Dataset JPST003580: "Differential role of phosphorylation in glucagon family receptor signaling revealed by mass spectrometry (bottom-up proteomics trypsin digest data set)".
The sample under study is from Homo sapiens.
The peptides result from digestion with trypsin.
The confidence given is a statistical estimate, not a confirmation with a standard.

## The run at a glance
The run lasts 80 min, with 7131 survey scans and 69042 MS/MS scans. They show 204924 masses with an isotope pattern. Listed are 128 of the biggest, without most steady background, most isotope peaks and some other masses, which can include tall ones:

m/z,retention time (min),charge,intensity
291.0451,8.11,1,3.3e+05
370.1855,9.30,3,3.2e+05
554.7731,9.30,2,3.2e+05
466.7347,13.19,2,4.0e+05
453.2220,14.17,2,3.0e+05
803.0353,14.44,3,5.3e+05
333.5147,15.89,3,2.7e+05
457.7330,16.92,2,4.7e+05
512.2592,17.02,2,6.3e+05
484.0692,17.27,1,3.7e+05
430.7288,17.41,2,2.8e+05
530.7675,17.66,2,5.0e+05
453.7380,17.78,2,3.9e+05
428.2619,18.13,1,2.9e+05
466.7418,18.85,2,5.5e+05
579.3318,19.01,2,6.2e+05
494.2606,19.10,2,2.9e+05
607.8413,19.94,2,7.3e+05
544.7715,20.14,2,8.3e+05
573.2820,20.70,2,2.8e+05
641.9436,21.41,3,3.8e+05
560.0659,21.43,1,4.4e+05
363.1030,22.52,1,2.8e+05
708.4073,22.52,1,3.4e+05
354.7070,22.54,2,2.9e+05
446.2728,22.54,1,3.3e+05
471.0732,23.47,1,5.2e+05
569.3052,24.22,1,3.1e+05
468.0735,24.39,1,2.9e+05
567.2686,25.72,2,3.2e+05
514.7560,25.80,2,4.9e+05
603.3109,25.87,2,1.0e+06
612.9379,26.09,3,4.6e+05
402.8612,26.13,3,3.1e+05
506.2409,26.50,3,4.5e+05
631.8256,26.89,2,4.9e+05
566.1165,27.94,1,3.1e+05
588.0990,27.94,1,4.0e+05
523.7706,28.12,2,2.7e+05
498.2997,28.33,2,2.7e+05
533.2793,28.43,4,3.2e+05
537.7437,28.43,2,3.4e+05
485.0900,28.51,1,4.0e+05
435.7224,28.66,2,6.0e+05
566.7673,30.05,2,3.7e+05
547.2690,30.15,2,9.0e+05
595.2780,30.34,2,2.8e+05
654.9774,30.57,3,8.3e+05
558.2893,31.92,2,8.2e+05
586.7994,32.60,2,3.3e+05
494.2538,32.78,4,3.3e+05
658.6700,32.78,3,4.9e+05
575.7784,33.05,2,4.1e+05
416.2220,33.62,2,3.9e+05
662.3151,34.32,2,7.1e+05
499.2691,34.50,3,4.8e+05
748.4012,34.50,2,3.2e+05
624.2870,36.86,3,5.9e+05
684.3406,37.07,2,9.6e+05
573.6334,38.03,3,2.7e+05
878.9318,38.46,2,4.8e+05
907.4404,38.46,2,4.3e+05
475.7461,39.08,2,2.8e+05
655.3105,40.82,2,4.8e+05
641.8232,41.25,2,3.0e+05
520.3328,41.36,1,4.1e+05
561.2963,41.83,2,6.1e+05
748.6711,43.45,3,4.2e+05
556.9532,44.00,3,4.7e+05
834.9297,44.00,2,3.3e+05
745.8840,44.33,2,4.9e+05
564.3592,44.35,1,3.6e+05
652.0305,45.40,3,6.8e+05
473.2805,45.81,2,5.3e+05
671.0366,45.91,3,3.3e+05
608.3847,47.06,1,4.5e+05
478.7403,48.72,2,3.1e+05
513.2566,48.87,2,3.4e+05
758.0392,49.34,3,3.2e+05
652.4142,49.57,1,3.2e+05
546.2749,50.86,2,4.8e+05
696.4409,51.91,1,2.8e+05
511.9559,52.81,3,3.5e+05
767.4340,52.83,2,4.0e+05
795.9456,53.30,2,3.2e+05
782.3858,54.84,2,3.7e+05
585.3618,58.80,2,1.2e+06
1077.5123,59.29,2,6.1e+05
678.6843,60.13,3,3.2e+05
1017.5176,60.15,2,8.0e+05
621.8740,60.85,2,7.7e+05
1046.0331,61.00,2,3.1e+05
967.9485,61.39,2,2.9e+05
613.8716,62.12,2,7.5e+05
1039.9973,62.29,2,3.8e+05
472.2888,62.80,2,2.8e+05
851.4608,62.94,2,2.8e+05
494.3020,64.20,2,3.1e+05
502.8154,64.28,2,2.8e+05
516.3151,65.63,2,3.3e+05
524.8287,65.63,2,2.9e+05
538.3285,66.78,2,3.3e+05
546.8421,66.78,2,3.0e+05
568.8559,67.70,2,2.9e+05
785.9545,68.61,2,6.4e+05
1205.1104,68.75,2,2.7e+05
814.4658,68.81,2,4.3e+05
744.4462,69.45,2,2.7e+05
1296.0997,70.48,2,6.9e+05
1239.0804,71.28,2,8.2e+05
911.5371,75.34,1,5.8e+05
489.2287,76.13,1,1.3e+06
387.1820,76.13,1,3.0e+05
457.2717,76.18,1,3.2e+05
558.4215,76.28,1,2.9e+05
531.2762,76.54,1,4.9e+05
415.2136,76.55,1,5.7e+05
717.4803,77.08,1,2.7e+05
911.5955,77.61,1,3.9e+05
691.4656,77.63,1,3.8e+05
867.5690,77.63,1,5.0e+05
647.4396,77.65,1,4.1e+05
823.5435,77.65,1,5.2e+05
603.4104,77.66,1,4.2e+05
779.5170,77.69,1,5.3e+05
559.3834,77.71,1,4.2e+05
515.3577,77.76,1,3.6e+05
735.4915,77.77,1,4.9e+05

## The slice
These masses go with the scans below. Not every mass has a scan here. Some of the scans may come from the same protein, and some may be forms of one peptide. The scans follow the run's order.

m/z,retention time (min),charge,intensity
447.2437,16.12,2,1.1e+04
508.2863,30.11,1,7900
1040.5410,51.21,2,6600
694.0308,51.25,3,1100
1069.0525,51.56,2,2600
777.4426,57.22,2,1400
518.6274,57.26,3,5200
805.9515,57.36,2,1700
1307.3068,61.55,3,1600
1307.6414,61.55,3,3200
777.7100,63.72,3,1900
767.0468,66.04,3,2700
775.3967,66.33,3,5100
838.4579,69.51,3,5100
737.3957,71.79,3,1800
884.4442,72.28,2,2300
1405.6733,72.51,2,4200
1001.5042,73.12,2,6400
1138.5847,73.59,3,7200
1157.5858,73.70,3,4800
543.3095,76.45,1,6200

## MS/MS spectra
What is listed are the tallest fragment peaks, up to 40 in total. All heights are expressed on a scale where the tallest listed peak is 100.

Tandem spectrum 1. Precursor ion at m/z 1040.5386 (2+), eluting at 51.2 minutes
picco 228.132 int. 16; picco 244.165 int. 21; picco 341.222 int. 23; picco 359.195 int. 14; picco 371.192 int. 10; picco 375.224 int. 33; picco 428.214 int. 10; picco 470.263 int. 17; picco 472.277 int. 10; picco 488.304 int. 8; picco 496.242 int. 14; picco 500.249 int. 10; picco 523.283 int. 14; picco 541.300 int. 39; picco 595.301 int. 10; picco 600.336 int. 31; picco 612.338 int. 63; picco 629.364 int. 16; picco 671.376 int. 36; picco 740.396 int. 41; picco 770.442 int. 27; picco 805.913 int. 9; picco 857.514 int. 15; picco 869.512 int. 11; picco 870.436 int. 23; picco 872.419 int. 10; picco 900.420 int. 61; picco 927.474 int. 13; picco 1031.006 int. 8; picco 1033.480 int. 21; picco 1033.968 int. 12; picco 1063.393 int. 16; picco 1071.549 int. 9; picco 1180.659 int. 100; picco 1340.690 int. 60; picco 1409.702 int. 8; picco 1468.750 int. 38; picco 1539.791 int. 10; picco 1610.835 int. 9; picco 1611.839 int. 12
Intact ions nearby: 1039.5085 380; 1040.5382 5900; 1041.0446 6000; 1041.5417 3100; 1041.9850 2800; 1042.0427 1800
Candidate: VQIEAAQC[Carbamidomethyl]PDVVVAQIDPK
Probability: 99%
Other contenders: -
Assigned peaks: 1180.659: y11+; 612.338: b6+; 900.420: b8+; 1340.690: y12+; 740.396: b7+; 541.300: b5+; 1468.750: y13+; 671.376: y6+; 600.336: y5+; 770.442: y7+; 341.222: b3+; 870.436: y16++; 244.165: y2+; 470.263: b4+; 228.132: b2+; 359.195: y3+; 523.283: b5-H2O+; 1611.839: y15+ isotope; 869.512: y8+; 1539.791: y14+; 371.192: internal QIE; 595.301: b6-NH3+; 428.214: internal AQID; 472.277: y4+; 1610.835: y15+; 805.913: y15++; 1409.702: b13+

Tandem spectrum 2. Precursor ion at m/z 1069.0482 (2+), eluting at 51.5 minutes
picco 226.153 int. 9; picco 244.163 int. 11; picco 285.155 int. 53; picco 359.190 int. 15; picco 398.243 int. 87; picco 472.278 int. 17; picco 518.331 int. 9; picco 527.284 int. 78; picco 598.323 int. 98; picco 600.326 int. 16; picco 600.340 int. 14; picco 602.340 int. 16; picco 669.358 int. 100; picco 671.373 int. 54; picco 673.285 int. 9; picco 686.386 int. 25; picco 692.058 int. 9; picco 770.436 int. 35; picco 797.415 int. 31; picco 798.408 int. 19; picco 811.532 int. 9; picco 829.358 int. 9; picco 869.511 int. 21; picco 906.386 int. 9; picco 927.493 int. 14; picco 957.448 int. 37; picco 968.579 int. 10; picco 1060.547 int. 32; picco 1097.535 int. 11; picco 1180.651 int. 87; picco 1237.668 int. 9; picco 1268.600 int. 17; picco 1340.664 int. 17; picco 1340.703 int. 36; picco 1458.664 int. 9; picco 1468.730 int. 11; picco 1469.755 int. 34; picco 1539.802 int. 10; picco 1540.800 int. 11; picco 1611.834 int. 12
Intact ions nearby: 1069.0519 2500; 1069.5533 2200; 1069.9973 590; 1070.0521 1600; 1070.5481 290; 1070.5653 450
Against scan 1, this peptide measures about 57.02 Da heavier. The peaks in common include scan 1's y5+, y6+, y7+, y8+, y11+, y12+, y13+ and y14+. Moved by the same mass: scan 1's b2+ to 285.155, b3+ to 398.243, b4+ to 527.284, b5+ to 598.323, b6+ to 669.358.
Candidate: [Carbamidomethyl]-VQIEAAQC[Carbamidomethyl]PDVVVAQIDPK
Probability: 75%
Other contenders: -
Assigned peaks: 669.358: b6+; 598.323: b5+; 1180.651: y11+; 398.243: b3+; 527.284: b4+; 671.373: y6+; 285.155: b2+; 957.448: b8+; 1340.703: y12+; 770.436: y7+; 1060.547: prec-NH3++; 797.415: b7+; 869.511: y8+; 472.278: y4+; 1268.600: b11+; 359.190: y3+; 600.340: y5+; 1468.730: y13+; 1540.800: y14+ isotope; 244.163: y2+; 968.579: y9+; 1539.802: y14+; 226.153: y2-H2O+

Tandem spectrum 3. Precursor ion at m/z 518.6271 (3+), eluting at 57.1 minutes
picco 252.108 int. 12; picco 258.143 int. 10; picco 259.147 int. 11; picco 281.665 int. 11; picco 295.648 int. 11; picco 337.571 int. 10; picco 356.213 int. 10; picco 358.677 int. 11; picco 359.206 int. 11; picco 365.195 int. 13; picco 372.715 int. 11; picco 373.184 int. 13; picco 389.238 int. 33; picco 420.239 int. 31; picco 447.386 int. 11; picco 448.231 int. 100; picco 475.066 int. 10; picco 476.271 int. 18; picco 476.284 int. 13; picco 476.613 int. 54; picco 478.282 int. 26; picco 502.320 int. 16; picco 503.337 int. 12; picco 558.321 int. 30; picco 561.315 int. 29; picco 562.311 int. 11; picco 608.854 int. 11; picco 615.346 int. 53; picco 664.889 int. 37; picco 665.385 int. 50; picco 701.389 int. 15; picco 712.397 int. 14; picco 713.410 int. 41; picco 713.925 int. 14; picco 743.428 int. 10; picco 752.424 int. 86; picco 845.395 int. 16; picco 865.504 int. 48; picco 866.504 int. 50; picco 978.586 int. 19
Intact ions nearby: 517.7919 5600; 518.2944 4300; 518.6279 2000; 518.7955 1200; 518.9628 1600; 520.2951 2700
Candidate: GAPVGGHILSYLLEK
Probability: 99%
Other contenders: -
Assigned peaks: 448.231: internal PVGGH; 752.424: y6+; 615.346: y11++; 665.385: y5+; 866.504: y7+ isotope; 865.504: y7+; 713.410: y13++; 664.889: y12++; 389.238: y3+; 558.321: y9++; 561.315: internal PVGGHI; 978.586: y8+; 502.320: y4+; 365.195: internal GGHI; 252.108: internal GGH; 258.143: y2-H2O+

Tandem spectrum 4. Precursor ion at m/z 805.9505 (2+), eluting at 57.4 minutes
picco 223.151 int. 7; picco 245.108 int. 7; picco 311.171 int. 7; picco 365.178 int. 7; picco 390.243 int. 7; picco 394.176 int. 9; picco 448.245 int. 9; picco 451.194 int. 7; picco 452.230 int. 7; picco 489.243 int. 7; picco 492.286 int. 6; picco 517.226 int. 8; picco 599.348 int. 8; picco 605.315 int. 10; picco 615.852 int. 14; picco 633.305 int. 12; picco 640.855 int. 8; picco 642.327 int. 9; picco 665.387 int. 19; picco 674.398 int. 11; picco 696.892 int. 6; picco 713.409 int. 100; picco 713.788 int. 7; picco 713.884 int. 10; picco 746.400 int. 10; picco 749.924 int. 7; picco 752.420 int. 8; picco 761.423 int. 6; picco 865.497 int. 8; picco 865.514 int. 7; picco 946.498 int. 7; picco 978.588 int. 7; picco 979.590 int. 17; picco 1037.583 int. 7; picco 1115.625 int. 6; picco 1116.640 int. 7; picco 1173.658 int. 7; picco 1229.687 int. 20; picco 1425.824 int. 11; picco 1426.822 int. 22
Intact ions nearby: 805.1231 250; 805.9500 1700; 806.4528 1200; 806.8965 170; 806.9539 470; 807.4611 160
Relative to scan 3, this peptide measures about 57.03 Da heavier. Recurring here: scan 3's y5+, y6+, y7+, y8+ and y13++.
Candidate: [Carbamidomethyl]-GAPVGGHILSYLLEK
Probability: 70%
Other contenders: -
Assigned peaks: 713.409: y13++; 1229.687: y11+; 665.387: y5+; 633.305: b7+; 1425.824: y13+; 605.315: a7+; 746.400: b8+; 865.497: y7+; 752.420: y6+; 946.498: b10+; 311.171: internal PVGG; 978.588: y8+; 1115.625: y9+

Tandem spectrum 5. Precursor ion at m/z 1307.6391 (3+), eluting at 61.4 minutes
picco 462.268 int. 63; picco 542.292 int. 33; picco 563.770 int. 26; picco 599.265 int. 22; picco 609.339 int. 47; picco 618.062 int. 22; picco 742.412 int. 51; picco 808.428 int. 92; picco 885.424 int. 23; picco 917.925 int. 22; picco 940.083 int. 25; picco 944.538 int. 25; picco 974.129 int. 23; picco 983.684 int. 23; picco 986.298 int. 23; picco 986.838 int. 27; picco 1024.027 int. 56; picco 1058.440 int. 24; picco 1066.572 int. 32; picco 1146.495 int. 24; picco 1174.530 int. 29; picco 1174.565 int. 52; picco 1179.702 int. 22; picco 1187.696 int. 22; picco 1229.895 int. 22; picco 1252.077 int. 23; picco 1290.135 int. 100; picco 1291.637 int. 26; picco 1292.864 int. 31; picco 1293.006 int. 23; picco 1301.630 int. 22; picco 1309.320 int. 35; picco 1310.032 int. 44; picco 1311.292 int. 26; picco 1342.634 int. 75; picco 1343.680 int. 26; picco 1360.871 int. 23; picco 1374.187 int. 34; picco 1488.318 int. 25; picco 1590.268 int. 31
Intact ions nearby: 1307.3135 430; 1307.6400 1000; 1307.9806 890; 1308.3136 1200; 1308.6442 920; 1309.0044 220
Candidate: QSVNISLSGC[Carbamidomethyl]QPAPEGYSPTLQWQQQ[Deamidated]QVAQFSTVR
Probability: 15%
Other contenders: QSVNISLSGC[Carbamidomethyl]QPAPEGYSPTLQWQQ[Deamidated]QQVAQFSTVR, 15%; QSVNISLSGC[Carbamidomethyl]QPAPEGYSPTLQWQ[Deamidated]QQQVAQFSTVR, 10%; QSVNISLSGC[Carbamidomethyl]QPAPEGYSPTLQ[Deamidated]WQQQQVAQFSTVR, 10%
The peaks do not settle the modification site.
Assigned peaks under the best match: 1290.135: y22++; 808.428: y7+; 1342.634: b13+; 462.268: y4+; 1174.565: b11+; 742.412: b7+; 609.339: y5+; 1374.187: y24++; 542.292: b5+; 1590.268: y28++; 1301.630: prec-H2O+++

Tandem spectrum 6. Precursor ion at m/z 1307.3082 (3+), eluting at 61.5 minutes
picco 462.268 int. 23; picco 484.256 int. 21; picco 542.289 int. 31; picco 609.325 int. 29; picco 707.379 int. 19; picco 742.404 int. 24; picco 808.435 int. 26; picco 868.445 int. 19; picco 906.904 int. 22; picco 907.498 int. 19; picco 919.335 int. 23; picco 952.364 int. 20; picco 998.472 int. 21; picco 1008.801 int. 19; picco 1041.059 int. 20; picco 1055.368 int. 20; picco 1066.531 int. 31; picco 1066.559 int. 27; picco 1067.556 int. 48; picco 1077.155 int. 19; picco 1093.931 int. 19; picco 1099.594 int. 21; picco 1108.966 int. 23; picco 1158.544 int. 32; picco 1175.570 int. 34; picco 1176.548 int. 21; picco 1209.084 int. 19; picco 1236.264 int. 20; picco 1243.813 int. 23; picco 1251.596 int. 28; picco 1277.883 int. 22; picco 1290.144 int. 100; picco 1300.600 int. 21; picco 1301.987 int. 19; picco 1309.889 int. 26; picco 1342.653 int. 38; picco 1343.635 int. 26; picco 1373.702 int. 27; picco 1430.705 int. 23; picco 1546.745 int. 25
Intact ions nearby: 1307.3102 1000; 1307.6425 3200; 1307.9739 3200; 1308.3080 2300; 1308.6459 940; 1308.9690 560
Candidate: QSVNISLSGC[Carbamidomethyl]QPAPEGYSPTLQWQQQQVAQFSTVR
Probability: 90%
Other contenders: -
Assigned peaks: 1342.653: b13+; 542.289: b5+; 609.325: y5+; 1373.702: y24++; 1066.559: y18++; 808.435: y7+; 742.404: b7+; 462.268: y4+; 484.256: internal QQQV; 868.445: b9-H2O+; 907.498: y8+

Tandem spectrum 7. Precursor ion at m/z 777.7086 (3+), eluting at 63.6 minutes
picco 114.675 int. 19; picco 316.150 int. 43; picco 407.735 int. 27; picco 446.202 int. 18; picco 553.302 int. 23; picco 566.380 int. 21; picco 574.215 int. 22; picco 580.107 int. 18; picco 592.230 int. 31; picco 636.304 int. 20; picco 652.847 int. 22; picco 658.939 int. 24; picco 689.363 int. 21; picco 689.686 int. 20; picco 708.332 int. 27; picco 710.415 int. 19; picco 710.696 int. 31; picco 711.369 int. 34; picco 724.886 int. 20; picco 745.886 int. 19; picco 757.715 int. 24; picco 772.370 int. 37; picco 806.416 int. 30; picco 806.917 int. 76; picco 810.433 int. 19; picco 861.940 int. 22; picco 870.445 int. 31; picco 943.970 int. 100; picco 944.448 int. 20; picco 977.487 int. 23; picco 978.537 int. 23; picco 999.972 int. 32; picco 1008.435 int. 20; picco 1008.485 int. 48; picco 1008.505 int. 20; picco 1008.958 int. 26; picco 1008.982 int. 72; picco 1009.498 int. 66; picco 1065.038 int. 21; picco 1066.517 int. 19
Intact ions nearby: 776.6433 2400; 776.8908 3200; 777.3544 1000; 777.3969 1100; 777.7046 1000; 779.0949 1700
Candidate: SDLEM[Oxidation]QYETLQEELM[Oxidation]ALKK
Probability: 90%
Other contenders: -
Assigned peaks: 943.970: y15++; 1008.982: y16++ isotope; 1008.485: y16++; 316.150: b3+; 999.972: y16-NH3++; 870.445: y14++; 592.230: b5+; 806.416: y13++; 553.302: y9++; 861.940: y14-NH3++; 574.215: b5-H2O+; 1065.038: y17++; 724.886: y12++

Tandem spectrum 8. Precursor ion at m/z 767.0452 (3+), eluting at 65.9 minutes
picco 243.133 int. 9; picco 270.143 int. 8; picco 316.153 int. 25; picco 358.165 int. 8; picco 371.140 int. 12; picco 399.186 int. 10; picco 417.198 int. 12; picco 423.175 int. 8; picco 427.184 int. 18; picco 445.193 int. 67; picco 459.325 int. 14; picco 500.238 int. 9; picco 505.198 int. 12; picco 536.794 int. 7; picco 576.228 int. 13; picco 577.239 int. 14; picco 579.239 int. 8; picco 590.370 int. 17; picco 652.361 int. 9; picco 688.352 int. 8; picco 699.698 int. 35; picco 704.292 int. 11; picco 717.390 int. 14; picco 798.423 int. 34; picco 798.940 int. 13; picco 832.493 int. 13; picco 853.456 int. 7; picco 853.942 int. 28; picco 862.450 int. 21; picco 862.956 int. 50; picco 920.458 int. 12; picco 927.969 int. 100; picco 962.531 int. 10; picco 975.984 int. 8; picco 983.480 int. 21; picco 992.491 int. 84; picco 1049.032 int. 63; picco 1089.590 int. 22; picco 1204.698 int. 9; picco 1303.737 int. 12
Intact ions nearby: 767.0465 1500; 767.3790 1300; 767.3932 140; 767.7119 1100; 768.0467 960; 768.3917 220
Against scan 7, this peptide measures about 31.99 Da lighter. Shared peaks include scan 7's b3+. Shifted by that mass, divided by the ion's charge: scan 7's y15++ to 927.969, y16++ to 992.491, y17++ to 1049.032.
Candidate: SDLEMQYETLQEELMALKK
Probability: 99%
Other contenders: -
Assigned peaks: 927.969: y15++; 992.491: y16++; 445.193: b4+; 1049.032: y17++; 798.423: y13++; 853.942: y14-NH3++; 316.153: b3+; 1089.590: y9+; 862.450: y14++; 983.480: y16-H2O++; 427.184: b4-H2O+; 590.370: y5+; 459.325: y4+; 832.493: y7+; 576.228: b5+; 1303.737: y11+; 417.198: a4+; 704.292: b6+; 500.238: internal LQEE; 243.133: internal LE; 652.361: y11++; 536.794: y9-NH3++; 853.456: y14-H2O++

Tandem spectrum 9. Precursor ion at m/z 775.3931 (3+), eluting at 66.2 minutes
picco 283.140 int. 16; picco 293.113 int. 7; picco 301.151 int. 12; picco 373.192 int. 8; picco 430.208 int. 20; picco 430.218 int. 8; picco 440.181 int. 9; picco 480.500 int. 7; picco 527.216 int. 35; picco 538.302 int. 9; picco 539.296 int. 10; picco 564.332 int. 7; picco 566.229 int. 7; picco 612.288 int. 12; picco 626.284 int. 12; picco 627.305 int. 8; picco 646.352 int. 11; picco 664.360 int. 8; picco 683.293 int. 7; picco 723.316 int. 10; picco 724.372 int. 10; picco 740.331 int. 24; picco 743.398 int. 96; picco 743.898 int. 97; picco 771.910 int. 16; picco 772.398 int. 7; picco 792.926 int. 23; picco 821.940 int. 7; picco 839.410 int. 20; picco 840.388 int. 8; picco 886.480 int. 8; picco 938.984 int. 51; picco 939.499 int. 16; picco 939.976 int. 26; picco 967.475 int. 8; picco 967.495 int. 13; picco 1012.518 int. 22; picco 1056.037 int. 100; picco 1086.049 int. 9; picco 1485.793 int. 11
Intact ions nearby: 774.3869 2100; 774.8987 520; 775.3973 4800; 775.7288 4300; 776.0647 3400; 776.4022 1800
Candidate: [Carbamidomethyl]-GVSFYEVPPHLFAVADTVYR
Probability: 40%
Other contenders: -
Assigned peaks: 1056.037: y18++; 743.898: y13++ isotope; 743.398: y13++; 938.984: y16++; 527.216: internal SFYE; 740.331: b6+; 792.926: y14++; 1012.518: y17++; 430.208: b4-H2O+; 283.140: b3-H2O+; 301.151: b3+; 646.352: y11++; 1485.793: y13+; 724.372: y6+; 538.302: y4+; 440.181: internal FYE; 293.113: internal YE

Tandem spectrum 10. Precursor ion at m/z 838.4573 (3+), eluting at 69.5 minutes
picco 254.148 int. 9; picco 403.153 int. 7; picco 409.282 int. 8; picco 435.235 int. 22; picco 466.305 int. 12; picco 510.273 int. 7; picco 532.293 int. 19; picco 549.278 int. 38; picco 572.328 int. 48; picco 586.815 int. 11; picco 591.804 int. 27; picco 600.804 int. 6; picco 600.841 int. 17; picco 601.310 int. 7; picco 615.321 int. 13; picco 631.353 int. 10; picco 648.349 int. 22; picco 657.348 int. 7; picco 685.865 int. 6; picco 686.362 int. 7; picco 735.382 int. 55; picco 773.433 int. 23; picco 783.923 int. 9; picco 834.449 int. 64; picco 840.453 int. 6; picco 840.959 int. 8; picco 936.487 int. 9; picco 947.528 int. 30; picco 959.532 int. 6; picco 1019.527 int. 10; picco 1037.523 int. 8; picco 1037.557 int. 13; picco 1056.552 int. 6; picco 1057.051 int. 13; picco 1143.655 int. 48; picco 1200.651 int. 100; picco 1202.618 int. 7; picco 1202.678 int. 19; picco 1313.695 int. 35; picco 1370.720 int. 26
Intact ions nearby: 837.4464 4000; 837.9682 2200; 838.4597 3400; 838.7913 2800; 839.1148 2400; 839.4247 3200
Candidate: FRENLIYTYIGPVLVSVNPYR
Probability: 99%
Other contenders: -
Assigned peaks: 834.449: y7+; 735.382: y6+; 1143.655: y10+; 572.328: y10++; 549.278: y4+; 1313.695: b10+; 947.528: y8+; 591.804: b9-H2O++; 1370.720: b11+; 773.433: b6+; 435.235: y3+; 648.349: y5+; 600.841: y11++; 1037.557: b8+; 1019.527: b8-H2O+; 254.148: internal GPV; 783.923: b13++; 936.487: b7+; 409.282: internal PVLV; 840.959: b14++ isotope; 510.273: b8-H2O++; 657.348: b10++; 686.362: b11++ isotope; 601.310: b9++ isotope; 685.865: b11++; 600.804: b9++; 840.453: b14++

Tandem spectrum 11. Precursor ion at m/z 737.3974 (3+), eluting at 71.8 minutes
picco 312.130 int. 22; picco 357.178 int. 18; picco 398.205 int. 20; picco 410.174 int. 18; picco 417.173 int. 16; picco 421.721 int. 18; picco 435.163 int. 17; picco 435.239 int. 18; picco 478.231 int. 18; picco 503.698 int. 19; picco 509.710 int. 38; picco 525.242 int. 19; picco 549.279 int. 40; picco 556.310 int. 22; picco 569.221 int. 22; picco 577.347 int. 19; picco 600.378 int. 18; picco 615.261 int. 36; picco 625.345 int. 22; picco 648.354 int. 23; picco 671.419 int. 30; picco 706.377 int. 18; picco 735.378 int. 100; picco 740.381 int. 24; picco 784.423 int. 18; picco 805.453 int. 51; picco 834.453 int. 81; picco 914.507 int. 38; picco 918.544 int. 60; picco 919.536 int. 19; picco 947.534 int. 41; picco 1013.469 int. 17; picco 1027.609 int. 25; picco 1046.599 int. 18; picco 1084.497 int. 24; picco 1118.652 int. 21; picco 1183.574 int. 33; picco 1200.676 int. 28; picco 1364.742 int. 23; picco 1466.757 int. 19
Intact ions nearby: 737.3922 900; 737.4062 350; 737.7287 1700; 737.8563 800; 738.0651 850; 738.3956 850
Against scan 10, this peptide measures about 303.18 Da lighter. Recurring here: scan 10's y3+, y4+, y5+, y6+, y7+ and y8+.
Candidate: ENLIYTYIGPVLVSVNPYR
Probability: 99%
Other contenders: -
Assigned peaks: 735.378: y6+; 834.453: y7+; 947.534: y8+; 549.279: y4+; 1200.676: y11+; 648.354: y5+; 398.205: internal SVNP; 435.239: y3+; 1046.599: y9+; 357.178: b3+

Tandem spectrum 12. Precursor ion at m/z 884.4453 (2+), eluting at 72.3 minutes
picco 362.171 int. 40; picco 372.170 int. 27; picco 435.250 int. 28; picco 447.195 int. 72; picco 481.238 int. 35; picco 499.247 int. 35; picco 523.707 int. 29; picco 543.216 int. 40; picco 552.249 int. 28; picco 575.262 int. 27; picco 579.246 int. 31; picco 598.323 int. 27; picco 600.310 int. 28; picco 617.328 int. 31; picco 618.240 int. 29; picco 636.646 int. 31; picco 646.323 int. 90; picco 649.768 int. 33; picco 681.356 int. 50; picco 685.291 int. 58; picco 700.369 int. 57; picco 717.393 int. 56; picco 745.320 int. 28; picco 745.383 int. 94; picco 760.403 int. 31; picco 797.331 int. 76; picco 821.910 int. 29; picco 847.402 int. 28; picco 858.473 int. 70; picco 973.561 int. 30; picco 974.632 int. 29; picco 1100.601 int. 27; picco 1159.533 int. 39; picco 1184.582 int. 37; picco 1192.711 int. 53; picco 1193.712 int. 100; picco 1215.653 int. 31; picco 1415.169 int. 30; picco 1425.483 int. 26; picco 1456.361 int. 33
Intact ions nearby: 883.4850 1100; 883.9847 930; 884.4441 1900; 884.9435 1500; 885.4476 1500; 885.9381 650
Candidate: VGVQDFVLLENFTSEA
Probability: 90%
Other contenders: -
Assigned peaks: 745.383: b7+; 646.323: b6+; 797.331: y7+; 858.473: b8+; 717.393: a7+; 362.171: internal DFV; 481.238: b5-H2O+; 499.247: b5+; 1100.601: b10+

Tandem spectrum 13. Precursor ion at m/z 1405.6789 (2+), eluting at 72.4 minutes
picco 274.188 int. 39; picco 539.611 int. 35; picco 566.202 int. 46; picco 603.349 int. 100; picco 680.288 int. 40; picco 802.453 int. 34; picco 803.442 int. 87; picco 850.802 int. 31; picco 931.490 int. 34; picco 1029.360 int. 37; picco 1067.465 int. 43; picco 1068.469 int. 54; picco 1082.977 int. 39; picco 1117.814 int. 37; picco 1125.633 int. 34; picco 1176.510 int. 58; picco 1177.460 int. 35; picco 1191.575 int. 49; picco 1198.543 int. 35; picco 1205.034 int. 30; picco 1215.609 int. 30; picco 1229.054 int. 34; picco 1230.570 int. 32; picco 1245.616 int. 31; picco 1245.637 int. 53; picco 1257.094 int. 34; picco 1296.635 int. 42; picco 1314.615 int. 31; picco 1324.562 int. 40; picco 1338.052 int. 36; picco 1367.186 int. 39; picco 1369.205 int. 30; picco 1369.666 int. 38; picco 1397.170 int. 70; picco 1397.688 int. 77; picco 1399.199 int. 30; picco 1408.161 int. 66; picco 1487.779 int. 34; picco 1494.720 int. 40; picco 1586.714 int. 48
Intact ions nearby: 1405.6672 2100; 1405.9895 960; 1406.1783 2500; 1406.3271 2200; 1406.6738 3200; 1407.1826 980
Candidate: [Carbamidomethyl]-YC[Carbamidomethyl]GQLQM[Oxidation]IQEQISNLEAQITDVR
Probability: 35%
Other contenders: -
Assigned peaks: 603.349: y5+; 1397.170: prec-NH3++; 1068.469: b8+ isotope; 1245.637: y11+; 566.202: b4+; 1067.465: b8+; 1324.562: b10+; 274.188: y2+; 802.453: y7+; 931.490: y8+; 1215.609: y21++

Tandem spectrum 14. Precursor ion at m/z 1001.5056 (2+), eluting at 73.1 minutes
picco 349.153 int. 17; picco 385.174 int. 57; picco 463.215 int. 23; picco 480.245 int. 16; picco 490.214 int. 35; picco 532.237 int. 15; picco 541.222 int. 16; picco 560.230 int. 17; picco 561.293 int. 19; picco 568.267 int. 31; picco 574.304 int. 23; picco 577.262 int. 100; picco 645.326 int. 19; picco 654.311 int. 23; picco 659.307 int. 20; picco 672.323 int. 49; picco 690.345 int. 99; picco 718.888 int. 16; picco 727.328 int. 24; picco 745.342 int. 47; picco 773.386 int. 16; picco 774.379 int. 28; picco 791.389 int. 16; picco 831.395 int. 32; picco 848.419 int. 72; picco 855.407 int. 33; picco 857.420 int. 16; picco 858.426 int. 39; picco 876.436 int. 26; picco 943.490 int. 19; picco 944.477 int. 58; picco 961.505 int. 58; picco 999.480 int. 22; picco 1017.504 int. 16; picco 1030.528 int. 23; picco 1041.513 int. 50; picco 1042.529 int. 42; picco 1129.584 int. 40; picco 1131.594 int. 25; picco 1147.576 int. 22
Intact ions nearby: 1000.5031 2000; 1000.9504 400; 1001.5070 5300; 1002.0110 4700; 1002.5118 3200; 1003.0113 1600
Candidate: IDYANLTGISVSSLSDSLF
Probability: 90%
Other contenders: -
Assigned peaks: 577.262: b5+; 690.345: b6+; 848.419: b8+; 961.505: b9+; 944.477: b9-NH3+; 1041.513: y10+; 672.323: b6-H2O+; 1129.584: b11-H2O+; 855.407: y8+; 831.395: b8-NH3+; 568.267: y5+; 774.379: b7-NH3+; 463.215: b4+; 1030.528: b10-H2O+; 943.490: b9-H2O+; 349.153: internal YAN; 560.230: b5-NH3+; 773.386: b7-H2O+; 791.389: b7+

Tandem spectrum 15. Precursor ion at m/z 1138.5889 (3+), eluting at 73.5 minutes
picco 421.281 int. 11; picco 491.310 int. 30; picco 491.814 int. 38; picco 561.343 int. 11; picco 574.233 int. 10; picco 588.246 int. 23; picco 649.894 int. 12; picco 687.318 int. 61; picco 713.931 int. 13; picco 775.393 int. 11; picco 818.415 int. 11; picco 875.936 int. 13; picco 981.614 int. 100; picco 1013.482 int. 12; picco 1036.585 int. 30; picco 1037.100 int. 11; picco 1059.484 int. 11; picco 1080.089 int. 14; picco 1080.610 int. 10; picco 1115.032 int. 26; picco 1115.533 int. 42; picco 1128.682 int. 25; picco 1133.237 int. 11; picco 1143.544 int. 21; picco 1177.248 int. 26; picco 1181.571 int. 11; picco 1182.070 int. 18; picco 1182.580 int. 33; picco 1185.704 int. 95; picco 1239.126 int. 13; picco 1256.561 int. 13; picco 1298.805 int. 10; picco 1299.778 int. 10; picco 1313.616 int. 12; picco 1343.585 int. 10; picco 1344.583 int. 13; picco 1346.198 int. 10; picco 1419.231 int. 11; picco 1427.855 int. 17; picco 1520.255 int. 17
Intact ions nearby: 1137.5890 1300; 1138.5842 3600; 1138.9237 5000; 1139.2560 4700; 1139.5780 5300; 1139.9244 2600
Candidate: LC[Carbamidomethyl]ADGAVGPATNESPGIDYVQIGFPPLLSIVSR
Probability: 90%
Other contenders: -
Assigned peaks: 981.614: y9+; 1185.704: y11+; 687.318: b7+; 491.310: y9++; 1128.682: y10+; 588.246: b6+; 1344.583: b14+ isotope; 1256.561: b13+; 713.931: y13++; 1013.482: b11+; 649.894: y12++; 561.343: y5+; 421.281: internal PPLL; 1298.805: y12+; 1343.585: b14+

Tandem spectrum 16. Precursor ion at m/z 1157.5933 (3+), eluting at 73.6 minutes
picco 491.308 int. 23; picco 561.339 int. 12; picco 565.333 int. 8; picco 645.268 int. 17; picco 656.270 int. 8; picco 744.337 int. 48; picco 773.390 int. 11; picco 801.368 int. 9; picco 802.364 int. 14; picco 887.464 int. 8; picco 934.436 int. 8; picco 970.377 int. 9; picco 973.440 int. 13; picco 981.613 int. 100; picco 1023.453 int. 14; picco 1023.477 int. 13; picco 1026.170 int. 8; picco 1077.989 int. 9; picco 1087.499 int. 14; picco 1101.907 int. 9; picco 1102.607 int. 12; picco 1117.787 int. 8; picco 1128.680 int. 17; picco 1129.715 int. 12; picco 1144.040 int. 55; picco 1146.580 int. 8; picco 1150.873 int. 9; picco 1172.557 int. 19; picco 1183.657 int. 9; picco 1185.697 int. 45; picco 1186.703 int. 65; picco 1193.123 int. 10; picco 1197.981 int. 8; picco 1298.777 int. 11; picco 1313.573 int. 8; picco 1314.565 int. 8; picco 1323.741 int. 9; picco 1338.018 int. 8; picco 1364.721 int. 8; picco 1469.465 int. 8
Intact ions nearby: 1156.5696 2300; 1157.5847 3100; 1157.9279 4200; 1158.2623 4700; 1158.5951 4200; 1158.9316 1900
Candidate: [Carbamidomethyl]-LC[Carbamidomethyl]ADGAVGPATNESPGIDYVQIGFPPLLSIVSR
Probability: 35%
Other contenders: -
Assigned peaks: 981.613: y9+; 1186.703: y11+ isotope; 744.337: b7+; 1185.697: y11+; 491.308: y9++; 1128.680: y10+; 645.268: b6+; 561.339: y5+; 1298.777: y12+; 801.368: b8+; 1313.573: b13+; 1314.565: b13+ isotope

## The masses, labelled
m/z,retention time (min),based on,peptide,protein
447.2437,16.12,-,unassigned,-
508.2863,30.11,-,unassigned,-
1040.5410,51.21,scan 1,VQIEAAQC[Carbamidomethyl]PDVVVAQIDPK,GEMIN2
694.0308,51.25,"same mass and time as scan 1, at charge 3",VQIEAAQC[Carbamidomethyl]PDVVVAQIDPK,GEMIN2
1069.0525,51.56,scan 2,[Carbamidomethyl]-VQIEAAQC[Carbamidomethyl]PDVVVAQIDPK (uncertain),"GEMIN2, if the peptide is right"
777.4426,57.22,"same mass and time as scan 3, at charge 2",GAPVGGHILSYLLEK,MYO1C
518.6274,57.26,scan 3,GAPVGGHILSYLLEK,MYO1C
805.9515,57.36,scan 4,[Carbamidomethyl]-GAPVGGHILSYLLEK (uncertain),"MYO1C, if the peptide is right"
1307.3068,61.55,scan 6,QSVNISLSGC[Carbamidomethyl]QPAPEGYSPTLQWQQQQVAQFSTVR,GEMIN2
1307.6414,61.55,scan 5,QSVNISLSGC[Carbamidomethyl]QPAPEGYSPTLQWQQQ[Deamidated]QVAQFSTVR (only a guess),"GEMIN2, if the peptide is right"
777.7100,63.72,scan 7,SDLEM[Oxidation]QYETLQEELM[Oxidation]ALKK,"KRT9 (or a close relative), a contaminant"
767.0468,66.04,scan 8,SDLEMQYETLQEELMALKK,"KRT9 (or a close relative), a contaminant"
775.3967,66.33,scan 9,[Carbamidomethyl]-GVSFYEVPPHLFAVADTVYR (only a guess),"MYO1C, if the peptide is right"
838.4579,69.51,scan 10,FRENLIYTYIGPVLVSVNPYR,MYO1C
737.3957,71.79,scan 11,ENLIYTYIGPVLVSVNPYR,MYO1C
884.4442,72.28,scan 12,VGVQDFVLLENFTSEA,MYO1C
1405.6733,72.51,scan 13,[Carbamidomethyl]-YC[Carbamidomethyl]GQLQM[Oxidation]IQEQISNLEAQITDVR (only a guess),"KRT9 (or a close relative), a contaminant, if the peptide is right"
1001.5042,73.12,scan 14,IDYANLTGISVSSLSDSLF,MYO1C
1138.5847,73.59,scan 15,LC[Carbamidomethyl]ADGAVGPATNESPGIDYVQIGFPPLLSIVSR,GEMIN2
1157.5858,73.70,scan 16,[Carbamidomethyl]-LC[Carbamidomethyl]ADGAVGPATNESPGIDYVQIGFPPLLSIVSR (only a guess),"GEMIN2, if the peptide is right"
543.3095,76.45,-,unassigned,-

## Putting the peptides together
- Scans 1, 6 and 15: 3 peptides of Gem-associated protein 2 (GEMIN2, O14893). These scans cover residues 56-74, 80-114 and 153-185 of its 280 residues. Scans 2, 5 and 16 may belong here too.
- Scans 3, 10, 11, 12 and 14: 5 peptides of Unconventional myosin-Ic (MYO1C, O00159). These scans cover residues 46-61, 71-91, 210-224 and 959-977 of its 1063 residues. Scans 4 and 9 may belong here too.